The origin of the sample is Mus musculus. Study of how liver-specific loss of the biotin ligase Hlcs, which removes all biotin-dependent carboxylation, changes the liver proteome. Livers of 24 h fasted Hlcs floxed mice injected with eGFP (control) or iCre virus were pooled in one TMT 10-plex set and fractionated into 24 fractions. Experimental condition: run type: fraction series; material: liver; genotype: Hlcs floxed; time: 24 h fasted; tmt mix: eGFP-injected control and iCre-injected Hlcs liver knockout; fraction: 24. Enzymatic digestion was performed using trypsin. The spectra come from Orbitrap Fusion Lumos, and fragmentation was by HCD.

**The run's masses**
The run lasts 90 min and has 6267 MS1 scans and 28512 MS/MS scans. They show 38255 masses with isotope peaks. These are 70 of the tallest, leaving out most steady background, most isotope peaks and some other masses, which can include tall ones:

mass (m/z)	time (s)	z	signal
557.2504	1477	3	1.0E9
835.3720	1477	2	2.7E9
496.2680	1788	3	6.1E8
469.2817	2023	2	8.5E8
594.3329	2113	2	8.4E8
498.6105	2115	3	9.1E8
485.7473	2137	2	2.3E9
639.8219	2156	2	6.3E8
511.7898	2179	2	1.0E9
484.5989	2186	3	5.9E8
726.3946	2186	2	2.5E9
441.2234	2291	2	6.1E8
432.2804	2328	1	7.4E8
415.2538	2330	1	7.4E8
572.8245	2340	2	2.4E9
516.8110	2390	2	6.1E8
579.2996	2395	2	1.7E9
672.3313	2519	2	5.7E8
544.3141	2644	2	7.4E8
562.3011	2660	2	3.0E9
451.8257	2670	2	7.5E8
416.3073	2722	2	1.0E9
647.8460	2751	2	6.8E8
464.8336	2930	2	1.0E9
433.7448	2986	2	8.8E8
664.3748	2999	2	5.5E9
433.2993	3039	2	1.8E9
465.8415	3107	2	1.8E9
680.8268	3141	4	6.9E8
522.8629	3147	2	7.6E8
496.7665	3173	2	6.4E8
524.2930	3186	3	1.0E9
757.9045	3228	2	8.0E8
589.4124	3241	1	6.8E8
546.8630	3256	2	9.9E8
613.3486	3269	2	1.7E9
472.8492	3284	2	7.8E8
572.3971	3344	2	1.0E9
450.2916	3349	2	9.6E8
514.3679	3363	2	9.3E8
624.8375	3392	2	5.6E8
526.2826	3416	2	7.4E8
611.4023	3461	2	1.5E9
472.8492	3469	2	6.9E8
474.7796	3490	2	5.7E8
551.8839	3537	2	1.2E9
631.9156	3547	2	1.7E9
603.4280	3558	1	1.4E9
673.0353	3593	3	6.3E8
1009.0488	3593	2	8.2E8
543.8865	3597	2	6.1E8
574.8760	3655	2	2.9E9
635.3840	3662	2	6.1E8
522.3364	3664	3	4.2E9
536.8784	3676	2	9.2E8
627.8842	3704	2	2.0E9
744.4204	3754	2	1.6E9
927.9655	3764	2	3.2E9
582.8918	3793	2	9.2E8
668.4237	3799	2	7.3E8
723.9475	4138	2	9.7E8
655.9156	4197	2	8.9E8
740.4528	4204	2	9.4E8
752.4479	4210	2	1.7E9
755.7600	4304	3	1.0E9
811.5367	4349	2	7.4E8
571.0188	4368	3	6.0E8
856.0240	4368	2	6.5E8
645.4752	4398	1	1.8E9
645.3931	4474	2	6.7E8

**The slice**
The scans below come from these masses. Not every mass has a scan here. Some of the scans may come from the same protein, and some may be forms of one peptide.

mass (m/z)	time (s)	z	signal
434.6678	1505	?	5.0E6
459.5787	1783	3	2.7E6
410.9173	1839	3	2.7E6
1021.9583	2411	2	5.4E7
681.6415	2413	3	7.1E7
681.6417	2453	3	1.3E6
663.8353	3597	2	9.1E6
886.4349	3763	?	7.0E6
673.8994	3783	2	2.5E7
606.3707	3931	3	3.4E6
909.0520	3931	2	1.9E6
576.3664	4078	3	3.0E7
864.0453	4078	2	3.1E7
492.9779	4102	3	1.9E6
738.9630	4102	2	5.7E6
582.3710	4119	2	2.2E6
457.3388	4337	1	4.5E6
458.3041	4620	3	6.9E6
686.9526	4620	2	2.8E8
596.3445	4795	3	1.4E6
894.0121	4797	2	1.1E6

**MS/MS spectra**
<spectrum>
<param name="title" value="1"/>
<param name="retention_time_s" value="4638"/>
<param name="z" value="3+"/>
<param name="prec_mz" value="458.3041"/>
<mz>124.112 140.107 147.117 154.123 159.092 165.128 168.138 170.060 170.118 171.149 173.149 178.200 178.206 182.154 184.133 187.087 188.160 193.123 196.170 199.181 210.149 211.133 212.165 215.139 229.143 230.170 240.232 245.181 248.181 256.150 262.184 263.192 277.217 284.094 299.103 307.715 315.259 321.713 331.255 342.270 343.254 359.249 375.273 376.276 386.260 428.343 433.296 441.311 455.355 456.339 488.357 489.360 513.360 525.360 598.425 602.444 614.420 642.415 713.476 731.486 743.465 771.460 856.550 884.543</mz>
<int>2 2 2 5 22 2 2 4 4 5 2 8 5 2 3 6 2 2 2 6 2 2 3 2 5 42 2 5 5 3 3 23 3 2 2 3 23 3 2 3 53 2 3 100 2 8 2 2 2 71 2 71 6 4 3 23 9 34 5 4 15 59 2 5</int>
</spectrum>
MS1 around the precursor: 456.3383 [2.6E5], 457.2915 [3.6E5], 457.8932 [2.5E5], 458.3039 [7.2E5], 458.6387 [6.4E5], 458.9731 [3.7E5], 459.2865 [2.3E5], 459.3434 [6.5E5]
Peak identities:
y1 376.276
b2 456.339
y2 489.360
b4 771.460
b1 343.254
cleaved tag 230.170
b3 642.415
y3 602.444
a1 315.259
imm(W) 159.092
a4 743.465
a3 614.420
a2 428.343
y4-H2O 713.476
b5 884.543
y2++ 245.181
y4 731.486
a5 856.550
y1-NH3 359.249
Peptide candidates: {"[+229.1629]-LIWEILK[+229.1629]": "65%", "[+229.1629]-IIWELIK[+229.1629]": "35%"}
Leucine and isoleucine cannot be told apart here.
Protein: Serotransferrin (Tf, Q921I1) (or a close relative)

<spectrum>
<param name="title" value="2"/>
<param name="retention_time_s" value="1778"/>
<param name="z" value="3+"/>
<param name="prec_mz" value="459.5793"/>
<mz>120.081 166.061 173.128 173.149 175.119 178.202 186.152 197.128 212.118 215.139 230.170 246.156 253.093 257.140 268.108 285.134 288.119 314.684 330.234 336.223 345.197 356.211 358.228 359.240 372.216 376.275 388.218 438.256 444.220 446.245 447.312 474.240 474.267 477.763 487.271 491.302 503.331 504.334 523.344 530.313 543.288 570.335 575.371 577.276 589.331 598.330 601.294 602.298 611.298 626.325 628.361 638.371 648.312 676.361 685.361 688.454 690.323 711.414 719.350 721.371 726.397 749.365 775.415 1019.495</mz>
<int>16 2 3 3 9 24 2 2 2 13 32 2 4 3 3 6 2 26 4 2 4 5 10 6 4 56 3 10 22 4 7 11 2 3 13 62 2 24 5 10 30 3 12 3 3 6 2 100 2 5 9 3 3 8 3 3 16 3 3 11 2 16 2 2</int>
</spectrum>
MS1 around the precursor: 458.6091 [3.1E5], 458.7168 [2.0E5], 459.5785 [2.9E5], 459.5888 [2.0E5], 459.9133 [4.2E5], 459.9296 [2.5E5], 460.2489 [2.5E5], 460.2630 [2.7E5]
Peak identities:
b3 602.298
y2 491.302
y1 376.275
cleaved tag 230.170
y3++ 314.684
b4 749.365
imm(F) 120.081
b2 487.271
a4 721.371
b1 358.228
y3 628.361
int(FH) 285.134
int(HD) 253.093
a1 330.234
int(FH-CO) 257.140
y4++ 388.218
y2++ 246.156
y6 1019.495
Peptide candidates: {"[+229.1629]-QEDFHDK[+229.1629]": "99%"}
Protein: YLP motif-containing protein 1 (Ylpm1, D3YWX2)

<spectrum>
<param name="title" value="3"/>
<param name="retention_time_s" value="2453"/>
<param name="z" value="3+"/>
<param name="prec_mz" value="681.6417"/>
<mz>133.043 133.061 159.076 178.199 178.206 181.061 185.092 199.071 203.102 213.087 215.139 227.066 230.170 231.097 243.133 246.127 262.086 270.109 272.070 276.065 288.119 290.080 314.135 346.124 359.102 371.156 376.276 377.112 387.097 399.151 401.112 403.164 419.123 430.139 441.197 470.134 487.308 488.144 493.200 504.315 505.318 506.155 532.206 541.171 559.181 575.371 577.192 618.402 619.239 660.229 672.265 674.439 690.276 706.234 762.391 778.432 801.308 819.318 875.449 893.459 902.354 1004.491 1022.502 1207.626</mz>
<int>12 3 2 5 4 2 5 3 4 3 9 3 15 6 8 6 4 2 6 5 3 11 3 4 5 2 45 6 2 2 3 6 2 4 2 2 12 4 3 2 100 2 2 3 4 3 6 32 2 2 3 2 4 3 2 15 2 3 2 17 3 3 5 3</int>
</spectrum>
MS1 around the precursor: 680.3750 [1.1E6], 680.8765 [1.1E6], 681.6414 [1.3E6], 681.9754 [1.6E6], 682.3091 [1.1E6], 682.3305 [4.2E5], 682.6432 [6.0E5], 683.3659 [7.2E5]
Peak identities:
y2 505.318
y1 376.276
y3 618.402
y5 893.459
y4 778.432
cleaved tag 230.170
y2-H2O 487.308
imm(C(cam)) 133.043
int(EC[+57.0215]) 290.080
a2 215.139
b2 243.133
int(C[+57.0215]ES) 377.112
b3 403.164
int(EC[+57.0215]-H2O) 272.070
int(ET) 231.097
y6 1022.502
int(TT-H2O) 185.092
int(DC[+57.0215]) 276.065
int(C[+57.0215]ES-H2O) 359.102
b6 690.276
int(TED) 346.124
int(EC[+57.0215]-CO) 262.086
int(TT) 203.102
y6-H2O 1004.491
b8-H2O 902.354
b6-H2O 672.265
int(EC[+57.0215]E-H2O) 401.112
b7 819.318
int(ESA) 288.119
int(ET-H2O) 213.087
y5-H2O 875.449
b7-H2O 801.308
int(ESA-H2O) 270.109
int(EC[+57.0215]ES) 506.155
b4 532.206
b5 619.239
int(EC[+57.0215]E) 419.123
int(SA) 159.076
Peptide candidates: {"IEC[+57.0215]ESAETTEDC[+57.0215]IEK[+229.1629]": "99%"}
Protein: Serotransferrin (Tf, Q921I1)

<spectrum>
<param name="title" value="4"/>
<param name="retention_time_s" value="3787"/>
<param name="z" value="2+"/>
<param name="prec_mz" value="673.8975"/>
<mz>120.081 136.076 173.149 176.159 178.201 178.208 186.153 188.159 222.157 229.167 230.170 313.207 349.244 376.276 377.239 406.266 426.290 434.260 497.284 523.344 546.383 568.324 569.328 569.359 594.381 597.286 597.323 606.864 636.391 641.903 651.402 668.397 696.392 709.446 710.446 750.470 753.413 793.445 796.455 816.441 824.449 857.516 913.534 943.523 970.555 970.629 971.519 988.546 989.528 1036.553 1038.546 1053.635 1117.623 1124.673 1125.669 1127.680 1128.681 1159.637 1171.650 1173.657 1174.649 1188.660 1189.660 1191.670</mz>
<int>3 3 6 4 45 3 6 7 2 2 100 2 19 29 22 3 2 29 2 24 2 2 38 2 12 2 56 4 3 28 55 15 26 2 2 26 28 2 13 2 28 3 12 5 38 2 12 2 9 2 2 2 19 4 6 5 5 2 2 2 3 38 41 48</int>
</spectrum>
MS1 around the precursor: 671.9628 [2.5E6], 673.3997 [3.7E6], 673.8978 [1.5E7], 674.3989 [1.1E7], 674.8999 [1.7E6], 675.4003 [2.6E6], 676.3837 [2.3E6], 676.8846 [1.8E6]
Peak identities:
cleaved tag 230.170
b3 597.323
y4 651.402
y7 970.555
a3 569.328
y1 376.276
b2 434.260
b5 753.413
b6 824.449
b4 696.392
y5 750.470
y2 523.344
b1 377.239
a1 349.244
a4 668.397
a6 796.455
b7 971.519
y3 594.381
y6 913.534
a7 943.523
a2 406.266
imm(Y) 136.076
imm(F) 120.081
Peptide candidates: {"[+229.1629]-FGYVGAFK[+229.1629]": "99%"}
Protein: Serotransferrin (Tf, Q921I1)

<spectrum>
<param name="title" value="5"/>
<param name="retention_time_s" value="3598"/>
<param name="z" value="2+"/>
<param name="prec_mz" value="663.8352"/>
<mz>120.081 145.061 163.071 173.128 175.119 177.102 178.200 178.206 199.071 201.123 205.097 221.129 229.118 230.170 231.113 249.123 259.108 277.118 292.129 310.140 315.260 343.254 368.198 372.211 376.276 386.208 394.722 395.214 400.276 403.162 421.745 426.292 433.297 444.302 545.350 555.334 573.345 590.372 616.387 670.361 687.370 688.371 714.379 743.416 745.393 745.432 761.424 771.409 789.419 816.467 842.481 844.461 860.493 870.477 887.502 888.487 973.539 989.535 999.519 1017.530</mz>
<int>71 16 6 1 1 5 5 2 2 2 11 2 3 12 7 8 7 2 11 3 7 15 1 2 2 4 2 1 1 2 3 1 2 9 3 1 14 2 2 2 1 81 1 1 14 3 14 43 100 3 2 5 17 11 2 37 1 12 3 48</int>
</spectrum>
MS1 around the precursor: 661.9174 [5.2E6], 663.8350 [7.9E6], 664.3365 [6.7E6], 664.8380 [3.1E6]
Peak identities:
b5 789.419
b4 688.371
imm(F) 120.081
b7 1017.530
b5-H2O 771.409
b6 888.487
a6 860.493
y2-H2O 145.061
b1 343.254
b3 573.345
a5 761.424
a7 989.535
cleaved tag 230.170
int(FG) 205.097
b6-H2O 870.477
y3-H2O 292.129
b2 444.302
int(EF-CO) 249.123
a1 315.260
int(EF-H2O) 259.108
y2 163.071
int(FG-CO) 177.102
y3 310.140
int(VE) 229.118
a3 545.350
b7-H2O 999.519
b4-H2O 670.361
int(TV) 201.123
int(EF) 277.118
b3-H2O 555.334
int(TV-CO) 173.128
b2-H2O 426.292
Peptide candidates: {"[+229.1629]-ITEDTVEFGS": "99%"}
Protein: ATP-binding cassette sub-family D member 3 (Abcd3, P55096)

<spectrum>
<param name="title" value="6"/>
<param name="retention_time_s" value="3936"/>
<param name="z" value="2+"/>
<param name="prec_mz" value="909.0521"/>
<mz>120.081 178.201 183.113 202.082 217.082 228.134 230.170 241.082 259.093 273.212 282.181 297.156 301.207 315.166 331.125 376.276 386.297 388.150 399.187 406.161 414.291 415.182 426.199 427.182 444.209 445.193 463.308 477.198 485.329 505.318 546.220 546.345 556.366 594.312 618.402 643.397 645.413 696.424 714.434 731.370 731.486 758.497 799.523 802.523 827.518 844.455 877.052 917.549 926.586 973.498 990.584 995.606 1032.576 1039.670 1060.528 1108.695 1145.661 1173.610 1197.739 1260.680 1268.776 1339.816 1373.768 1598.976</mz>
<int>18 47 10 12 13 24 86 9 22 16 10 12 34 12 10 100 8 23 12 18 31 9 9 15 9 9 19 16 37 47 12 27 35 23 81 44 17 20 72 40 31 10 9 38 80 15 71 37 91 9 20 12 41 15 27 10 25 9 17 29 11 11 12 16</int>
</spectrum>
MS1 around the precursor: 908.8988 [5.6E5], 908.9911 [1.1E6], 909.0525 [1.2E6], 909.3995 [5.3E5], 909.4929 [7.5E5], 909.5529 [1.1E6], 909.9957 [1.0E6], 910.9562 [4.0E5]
Peak identities:
y1 376.276
y7-CH4SO 926.586
cleaved tag 230.170
b7 827.518
b6 714.434
precursor-CH4SO++ 877.052
b5 643.397
b3 485.329
b4 556.366
b1 301.207
b2 414.291
y3-CH4SO 546.345
b6-H2O 696.424
y7 990.584
y2 463.308
y4-CH4SO 645.413
y10-CH4SO 1197.739
a1 273.212
y8-CH4SO 1039.670
b9 995.606
y12-CH4SO 1339.816
y11-CH4SO 1268.776
y5-CH4SO 758.497
b10 1108.695
int(ALP) 282.181
a7 799.523
a2 386.297
Peptide candidates: {"[+229.1629]-ALAASALPALVM[+15.9949]SK[+229.1629]": "99%"}
Protein: Large ribosomal subunit protein uL4 (Rpl4, Q9D8E6)

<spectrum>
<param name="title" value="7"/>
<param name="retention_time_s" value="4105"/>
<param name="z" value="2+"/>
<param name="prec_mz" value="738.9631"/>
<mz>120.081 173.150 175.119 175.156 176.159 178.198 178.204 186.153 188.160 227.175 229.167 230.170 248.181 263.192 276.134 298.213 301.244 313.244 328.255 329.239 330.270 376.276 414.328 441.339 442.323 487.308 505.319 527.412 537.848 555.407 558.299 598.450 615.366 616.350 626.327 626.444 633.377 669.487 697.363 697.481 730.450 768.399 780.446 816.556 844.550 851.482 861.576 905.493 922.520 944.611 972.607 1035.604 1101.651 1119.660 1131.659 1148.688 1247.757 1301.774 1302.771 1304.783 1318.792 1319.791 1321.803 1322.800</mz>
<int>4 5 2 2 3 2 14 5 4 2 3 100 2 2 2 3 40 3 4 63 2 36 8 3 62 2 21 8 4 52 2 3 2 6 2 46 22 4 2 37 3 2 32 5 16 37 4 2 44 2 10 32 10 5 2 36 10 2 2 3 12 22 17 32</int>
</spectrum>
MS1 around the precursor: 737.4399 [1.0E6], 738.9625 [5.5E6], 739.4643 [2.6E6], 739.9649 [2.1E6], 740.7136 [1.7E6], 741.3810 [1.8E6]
Peak identities:
cleaved tag 230.170
b1 329.239
b2 442.323
b3 555.407
b4 626.444
y6 922.520
a1 301.244
b5 697.481
y5 851.482
y1 376.276
y8 1148.688
y7 1035.604
y4 780.446
y3 633.377
y2 505.319
b6 844.550
b7 972.607
b8 1101.651
a2 414.328
a3 527.412
y3-NH3 616.350
a6 816.556
imm(F) 120.081
a5 669.487
a4 598.450
precursor-NH3++ 730.450
int(LLA) 298.213
y2-H2O 487.308
int(LL) 227.175
int(FQ) 276.134
a7 944.611
y8-NH3 1131.659
y3-H2O 615.366
y6-NH3 905.493
Peptide candidates: {"[+229.1629]-VLLAAFQEK[+229.1629]": "99%"}
Protein: Protein mono-ADP-ribosyltransferase PARP9 (Parp9, Q8CAS9)

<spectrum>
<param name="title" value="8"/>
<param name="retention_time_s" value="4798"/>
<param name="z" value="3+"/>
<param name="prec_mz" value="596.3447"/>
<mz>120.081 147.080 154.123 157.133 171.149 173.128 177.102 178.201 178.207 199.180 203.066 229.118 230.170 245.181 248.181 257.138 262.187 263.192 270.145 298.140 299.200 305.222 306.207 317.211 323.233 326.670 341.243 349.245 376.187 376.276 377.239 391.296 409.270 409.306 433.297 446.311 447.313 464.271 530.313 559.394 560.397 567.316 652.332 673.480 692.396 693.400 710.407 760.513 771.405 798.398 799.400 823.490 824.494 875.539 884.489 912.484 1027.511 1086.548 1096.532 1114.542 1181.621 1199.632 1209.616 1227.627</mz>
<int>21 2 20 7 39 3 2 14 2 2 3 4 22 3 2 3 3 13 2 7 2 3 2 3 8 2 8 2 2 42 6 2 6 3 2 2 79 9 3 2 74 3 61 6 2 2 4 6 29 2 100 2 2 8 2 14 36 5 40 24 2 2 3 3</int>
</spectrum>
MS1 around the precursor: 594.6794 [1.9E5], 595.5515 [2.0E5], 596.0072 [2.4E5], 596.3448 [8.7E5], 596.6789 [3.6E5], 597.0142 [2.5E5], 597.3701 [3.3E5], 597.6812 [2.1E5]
Peak identities:
b5 799.400
y2 447.313
y3 560.397
b4 652.332
y1 376.276
b8-H2O 1096.532
b7 1027.511
a5 771.405
b8 1114.542
cleaved tag 230.170
imm(F) 120.081
b6 912.484
b2 464.271
y6 875.539
y5 760.513
b1 377.239
y4 673.480
a8 1086.548
int(ID) 229.118
a3 567.316
b9 1227.627
int(DS) 203.066
b9-H2O 1209.616
int(FID) 376.187
a6 884.489
a9 1199.632
a1 349.245
Peptide candidates: {"[+229.1629]-FSMGFIDSIIAK[+229.1629]": "99%"}
Protein: ATP-binding cassette sub-family D member 3 (Abcd3, P55096)

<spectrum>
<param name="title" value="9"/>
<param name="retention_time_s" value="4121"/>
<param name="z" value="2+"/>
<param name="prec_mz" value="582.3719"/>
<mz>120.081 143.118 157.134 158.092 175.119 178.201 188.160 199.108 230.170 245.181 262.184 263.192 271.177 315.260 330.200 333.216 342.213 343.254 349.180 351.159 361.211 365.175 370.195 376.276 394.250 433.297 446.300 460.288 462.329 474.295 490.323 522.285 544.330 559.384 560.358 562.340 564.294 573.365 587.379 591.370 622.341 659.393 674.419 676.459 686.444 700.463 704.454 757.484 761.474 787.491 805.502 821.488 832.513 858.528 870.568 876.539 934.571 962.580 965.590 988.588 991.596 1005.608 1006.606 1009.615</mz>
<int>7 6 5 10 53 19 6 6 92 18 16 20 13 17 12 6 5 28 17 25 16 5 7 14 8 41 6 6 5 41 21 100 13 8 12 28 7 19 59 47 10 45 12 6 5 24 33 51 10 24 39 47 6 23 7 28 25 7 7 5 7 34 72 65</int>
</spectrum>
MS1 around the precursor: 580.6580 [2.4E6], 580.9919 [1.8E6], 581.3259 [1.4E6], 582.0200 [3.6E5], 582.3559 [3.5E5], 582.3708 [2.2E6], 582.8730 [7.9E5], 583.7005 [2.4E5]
Peak identities:
cleaved tag 230.170
y1 175.119
y7 821.488
b3 591.370
b5 805.502
b4 704.454
b1 343.254
b6 876.539
b5-H2O 787.491
b6-H2O 858.528
b2 490.323
a1 315.260
y2-NH3 271.177
y6 674.419
y1-NH3 158.092
imm(F) 120.081
a4 676.459
y4 460.288
a2 462.329
y3-NH3 342.213
b4-H2O 686.444
Peptide candidates: {"[+229.1629]-LFTLTALR": "99%"}
Protein: Glutamine--tRNA ligase (Qars1, Q8BML9)

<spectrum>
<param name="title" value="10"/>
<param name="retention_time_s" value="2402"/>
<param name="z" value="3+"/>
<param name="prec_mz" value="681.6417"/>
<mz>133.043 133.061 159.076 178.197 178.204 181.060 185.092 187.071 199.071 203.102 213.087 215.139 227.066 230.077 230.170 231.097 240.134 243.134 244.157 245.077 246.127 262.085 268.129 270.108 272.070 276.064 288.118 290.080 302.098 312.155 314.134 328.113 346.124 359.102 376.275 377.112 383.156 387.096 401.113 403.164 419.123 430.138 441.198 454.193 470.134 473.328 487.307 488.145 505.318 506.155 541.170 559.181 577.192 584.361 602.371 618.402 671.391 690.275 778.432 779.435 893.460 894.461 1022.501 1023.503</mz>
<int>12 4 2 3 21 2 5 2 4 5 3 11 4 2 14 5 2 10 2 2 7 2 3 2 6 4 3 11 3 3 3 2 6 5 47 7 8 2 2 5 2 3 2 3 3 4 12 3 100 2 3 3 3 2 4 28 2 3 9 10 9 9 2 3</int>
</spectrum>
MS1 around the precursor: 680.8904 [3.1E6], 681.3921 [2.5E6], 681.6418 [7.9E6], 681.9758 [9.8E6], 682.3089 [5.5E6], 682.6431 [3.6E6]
Same precursor as scan 3. The peaks in common include that scan's b3, b6, y1, y2, y3, y4, y5 and y6.
Peak identities:
y2 505.318
y1 376.275
y3 618.402
cleaved tag 230.170
imm(C(cam)) 133.043
y2-H2O 487.307
a2 215.139
int(EC[+57.0215]) 290.080
b2 243.134
y4 778.432
y5 13C 894.461
y5 893.460
int(C[+57.0215]ES) 377.112
int(EC[+57.0215]-H2O) 272.070
int(TED) 346.124
int(TT) 203.102
int(ET) 231.097
b3 403.164
int(TT-H2O) 185.092
int(C[+57.0215]ES-H2O) 359.102
int(DC[+57.0215]) 276.064
int(ED-H2O) 227.066
int(ESA) 288.118
int(ET-H2O) 213.087
y6 13C 1023.503
b6 690.275
int(ESA-H2O) 270.108
int(EC[+57.0215]E) 419.123
y6 1022.501
int(SA) 159.076
int(TED-H2O) 328.113
int(EC[+57.0215]E-H2O) 401.113
int(EC[+57.0215]-CO) 262.085
y2-H2O++ 244.157
int(EC[+57.0215]ES) 506.155
int(ED) 245.077
Peptide candidates: {"IEC[+57.0215]ESAETTEDC[+57.0215]IEK[+229.1629]": "99%"}
Protein: Serotransferrin (Tf, Q921I1)

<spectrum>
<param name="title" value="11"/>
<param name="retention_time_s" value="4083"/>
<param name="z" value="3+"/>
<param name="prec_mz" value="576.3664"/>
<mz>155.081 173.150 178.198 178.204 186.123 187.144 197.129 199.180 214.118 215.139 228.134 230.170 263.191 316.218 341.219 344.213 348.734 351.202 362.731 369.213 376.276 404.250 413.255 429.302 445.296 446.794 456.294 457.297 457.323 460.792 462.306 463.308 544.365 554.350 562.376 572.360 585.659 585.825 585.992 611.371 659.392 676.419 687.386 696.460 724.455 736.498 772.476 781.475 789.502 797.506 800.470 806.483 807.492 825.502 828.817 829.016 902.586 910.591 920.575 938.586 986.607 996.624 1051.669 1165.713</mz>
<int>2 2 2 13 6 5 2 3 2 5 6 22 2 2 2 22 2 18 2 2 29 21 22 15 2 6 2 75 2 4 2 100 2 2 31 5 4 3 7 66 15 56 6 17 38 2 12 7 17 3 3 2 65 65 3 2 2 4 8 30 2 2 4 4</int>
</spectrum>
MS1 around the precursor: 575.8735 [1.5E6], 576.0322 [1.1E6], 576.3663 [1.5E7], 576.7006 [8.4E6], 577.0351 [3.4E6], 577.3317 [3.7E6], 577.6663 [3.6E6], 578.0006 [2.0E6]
Peak identities:
y2 463.308
b2 457.297
b4 611.371
b6-H2O 807.492
b6 825.502
y4 676.419
b5 724.455
y3 562.376
b7 938.586
y1 376.276
cleaved tag 230.170
b1 344.213
a5 696.460
y5 789.502
a2 429.302
y4-NH3 659.392
y5-NH3 772.476
b7-H2O 920.575
int(NV-CO) 186.123
int(LN) 228.134
int(IT) 215.139
int(IT-CO) 187.144
a7 910.591
b8 1051.669
b9 1165.713
a6 797.506
int(LLN) 341.219
y7-NH3 986.607
a1 316.218
int(PGIT) 369.213
int(PG) 155.081
int(IT-H2O) 197.129
y3-H2O 544.365
b3 554.350
int(NV) 214.118
y6 902.586
y2-H2O 445.296
Peptide candidates: {"[+229.1629]-NIPGITLLNVSK[+229.1629]": "99%"}
Protein: Large ribosomal subunit protein uL4 (Rpl4, Q9D8E6)

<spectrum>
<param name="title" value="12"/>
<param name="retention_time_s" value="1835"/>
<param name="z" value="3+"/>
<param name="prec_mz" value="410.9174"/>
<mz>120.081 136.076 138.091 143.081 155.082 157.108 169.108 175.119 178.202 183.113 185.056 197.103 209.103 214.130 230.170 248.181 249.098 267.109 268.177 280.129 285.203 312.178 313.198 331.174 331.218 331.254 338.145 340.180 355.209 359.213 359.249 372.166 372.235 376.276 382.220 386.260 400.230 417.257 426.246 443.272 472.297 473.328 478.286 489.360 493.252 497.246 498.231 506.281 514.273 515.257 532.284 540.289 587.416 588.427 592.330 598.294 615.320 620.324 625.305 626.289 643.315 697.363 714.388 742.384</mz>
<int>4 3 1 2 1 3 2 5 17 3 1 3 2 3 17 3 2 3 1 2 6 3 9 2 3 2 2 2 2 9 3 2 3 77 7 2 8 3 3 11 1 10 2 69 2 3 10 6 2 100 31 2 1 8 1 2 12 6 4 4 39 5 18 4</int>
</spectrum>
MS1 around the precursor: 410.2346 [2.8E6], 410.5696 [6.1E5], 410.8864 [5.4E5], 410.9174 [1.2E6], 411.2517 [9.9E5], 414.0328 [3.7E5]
Peak identities:
b5 515.257
y1 376.276
y2 489.360
b6 643.315
a7 714.388
cleaved tag 230.170
a6 615.320
b5-NH3 498.231
b3 313.198
y3 588.427
b4 400.230
b4-H2O 382.220
a3 285.203
b6-NH3 626.289
b6-H2O 625.305
b7 742.384
b5-H2O 497.246
b2 214.130
a4 372.235
y1-NH3 359.249
b2-NH3 197.103
Peptide candidates: {"RGVSDQVLK[+229.1629]": "99%"}
Protein: a variant or close relative of ATP-binding cassette sub-family D member 3 (Abcd3, P55096)

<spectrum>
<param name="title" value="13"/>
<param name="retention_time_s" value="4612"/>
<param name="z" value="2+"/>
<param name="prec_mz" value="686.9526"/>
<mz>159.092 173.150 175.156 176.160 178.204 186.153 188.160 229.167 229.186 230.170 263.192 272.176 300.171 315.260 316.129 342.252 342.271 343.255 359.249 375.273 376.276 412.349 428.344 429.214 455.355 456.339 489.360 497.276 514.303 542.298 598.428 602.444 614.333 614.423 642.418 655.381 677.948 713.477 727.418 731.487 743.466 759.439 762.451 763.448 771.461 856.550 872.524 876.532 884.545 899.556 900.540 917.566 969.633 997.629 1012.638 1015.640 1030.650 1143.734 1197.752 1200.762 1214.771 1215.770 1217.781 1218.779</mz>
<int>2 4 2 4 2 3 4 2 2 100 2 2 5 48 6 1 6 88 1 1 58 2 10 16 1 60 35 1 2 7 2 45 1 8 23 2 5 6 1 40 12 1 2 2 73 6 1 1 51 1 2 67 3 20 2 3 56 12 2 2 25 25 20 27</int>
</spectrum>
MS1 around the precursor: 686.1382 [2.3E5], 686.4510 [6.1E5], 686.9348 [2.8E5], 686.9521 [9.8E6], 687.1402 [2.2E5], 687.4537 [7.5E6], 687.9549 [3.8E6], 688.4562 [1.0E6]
Peak identities:
cleaved tag 230.170
b1 343.255
b4 771.461
y5 917.566
b2 456.339
y1 376.276
y6 1030.650
b5 884.545
a1 315.260
y3 602.444
y4 731.487
y2 489.360
b3 642.418
b6 997.629
int(IWE) 429.214
a4 743.466
a2 428.344
a3 614.423
int(IWEI) 542.298
int(WE) 316.129
y4-H2O 713.477
a5 856.550
int(IW) 300.171
precursor-H2O++ 677.948
a6 969.633
imm(W) 159.092
int(IW-CO) 272.176
y5-NH3 900.540
y6-H2O 1012.638
y5-H2O 899.556
y1-NH3 359.249
Peptide candidates: {"[+229.1629]-LIWEILK[+229.1629]": "65%", "[+229.1629]-IIWELIK[+229.1629]": "35%"}
Leucine and isoleucine cannot be told apart here.
Protein: Serotransferrin (Tf, Q921I1) (or a close relative)

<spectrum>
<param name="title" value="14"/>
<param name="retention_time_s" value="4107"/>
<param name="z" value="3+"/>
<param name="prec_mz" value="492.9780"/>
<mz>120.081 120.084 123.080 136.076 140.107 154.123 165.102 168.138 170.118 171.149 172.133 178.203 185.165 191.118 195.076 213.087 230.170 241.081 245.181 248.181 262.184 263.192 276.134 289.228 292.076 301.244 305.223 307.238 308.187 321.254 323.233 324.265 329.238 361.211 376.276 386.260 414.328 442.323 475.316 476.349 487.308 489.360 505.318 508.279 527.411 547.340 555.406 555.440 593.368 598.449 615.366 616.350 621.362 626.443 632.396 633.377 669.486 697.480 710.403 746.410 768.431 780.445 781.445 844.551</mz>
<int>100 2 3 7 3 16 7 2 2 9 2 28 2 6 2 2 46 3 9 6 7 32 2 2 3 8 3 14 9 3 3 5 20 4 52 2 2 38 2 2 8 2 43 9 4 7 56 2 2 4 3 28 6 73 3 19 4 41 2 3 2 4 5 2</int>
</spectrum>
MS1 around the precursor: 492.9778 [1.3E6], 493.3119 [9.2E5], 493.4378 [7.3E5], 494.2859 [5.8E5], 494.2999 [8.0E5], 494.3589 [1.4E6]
Same neutral mass as scan 7, in a different charge state and at about the same time. Shared peaks include that scan's b3, b4, b5, b6, y1, y2, y3 and y4.
Peak identities:
imm(F) 120.081
b4 626.443
b3 555.406
y1 376.276
cleaved tag 230.170
y2 505.318
b5 697.480
b2 442.323
y3-NH3 616.350
b1 329.238
y3 633.377
y3-H2O++ 308.187
a1 301.244
y2-H2O 487.308
y4 780.445
a3 527.411
a4 598.449
a5 669.486
y3-H2O 615.366
b6 844.551
int(FQ) 276.134
a2 414.328
Peptide candidates: {"[+229.1629]-VLLAAFQEK[+229.1629]": "99%"}
Protein: Protein mono-ADP-ribosyltransferase PARP9 (Parp9, Q8CAS9)

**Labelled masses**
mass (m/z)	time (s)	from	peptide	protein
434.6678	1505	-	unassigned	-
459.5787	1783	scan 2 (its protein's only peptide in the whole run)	[+229.1629]-QEDFHDK[+229.1629]	Ylpm1 (rests on one peptide)
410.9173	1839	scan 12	RGVSDQVLK[+229.1629]	a variant or close relative of Abcd3
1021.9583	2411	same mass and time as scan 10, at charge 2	IEC[+57.0215]ESAETTEDC[+57.0215]IEK[+229.1629]	Tf
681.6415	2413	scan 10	IEC[+57.0215]ESAETTEDC[+57.0215]IEK[+229.1629]	Tf
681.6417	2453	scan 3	IEC[+57.0215]ESAETTEDC[+57.0215]IEK[+229.1629]	Tf
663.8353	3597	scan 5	[+229.1629]-ITEDTVEFGS	Abcd3
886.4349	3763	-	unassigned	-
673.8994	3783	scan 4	[+229.1629]-FGYVGAFK[+229.1629]	Tf
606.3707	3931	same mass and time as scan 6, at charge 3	[+229.1629]-ALAASALPALVM[+15.9949]SK[+229.1629]	Rpl4
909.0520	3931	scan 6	[+229.1629]-ALAASALPALVM[+15.9949]SK[+229.1629]	Rpl4
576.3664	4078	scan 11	[+229.1629]-NIPGITLLNVSK[+229.1629]	Rpl4
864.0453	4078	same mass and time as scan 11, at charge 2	[+229.1629]-NIPGITLLNVSK[+229.1629]	Rpl4
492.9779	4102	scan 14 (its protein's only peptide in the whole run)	[+229.1629]-VLLAAFQEK[+229.1629]	Parp9 (rests on one peptide)
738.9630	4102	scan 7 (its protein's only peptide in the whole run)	[+229.1629]-VLLAAFQEK[+229.1629]	Parp9 (rests on one peptide)
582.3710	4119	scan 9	[+229.1629]-LFTLTALR	Qars1
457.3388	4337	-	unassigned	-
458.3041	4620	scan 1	[+229.1629]-LIWEILK[+229.1629] (I or L uncertain)	Tf (or a close relative)
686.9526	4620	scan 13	[+229.1629]-LIWEILK[+229.1629] (I or L uncertain)	Tf (or a close relative)
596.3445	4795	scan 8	[+229.1629]-FSMGFIDSIIAK[+229.1629]	Abcd3
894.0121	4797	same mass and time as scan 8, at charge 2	[+229.1629]-FSMGFIDSIIAK[+229.1629]	Abcd3

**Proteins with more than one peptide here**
- Scans 1, 3, 4, 10 and 13: 3 peptides of Serotransferrin (Tf, Q921I1). These scans cover residues 205-212, 281-287 and 384-398 of its 697 residues. 1 of the peptides could also come from a close relative.
- Scans 5, 8 and 12: 3 peptides of ATP-binding cassette sub-family D member 3 (Abcd3, P55096) or of its close relatives.
- Scans 6 and 11: 2 peptides of Large ribosomal subunit protein uL4 (Rpl4, Q9D8E6). These scans cover residues 127-140 and 223-234 of its 419 residues.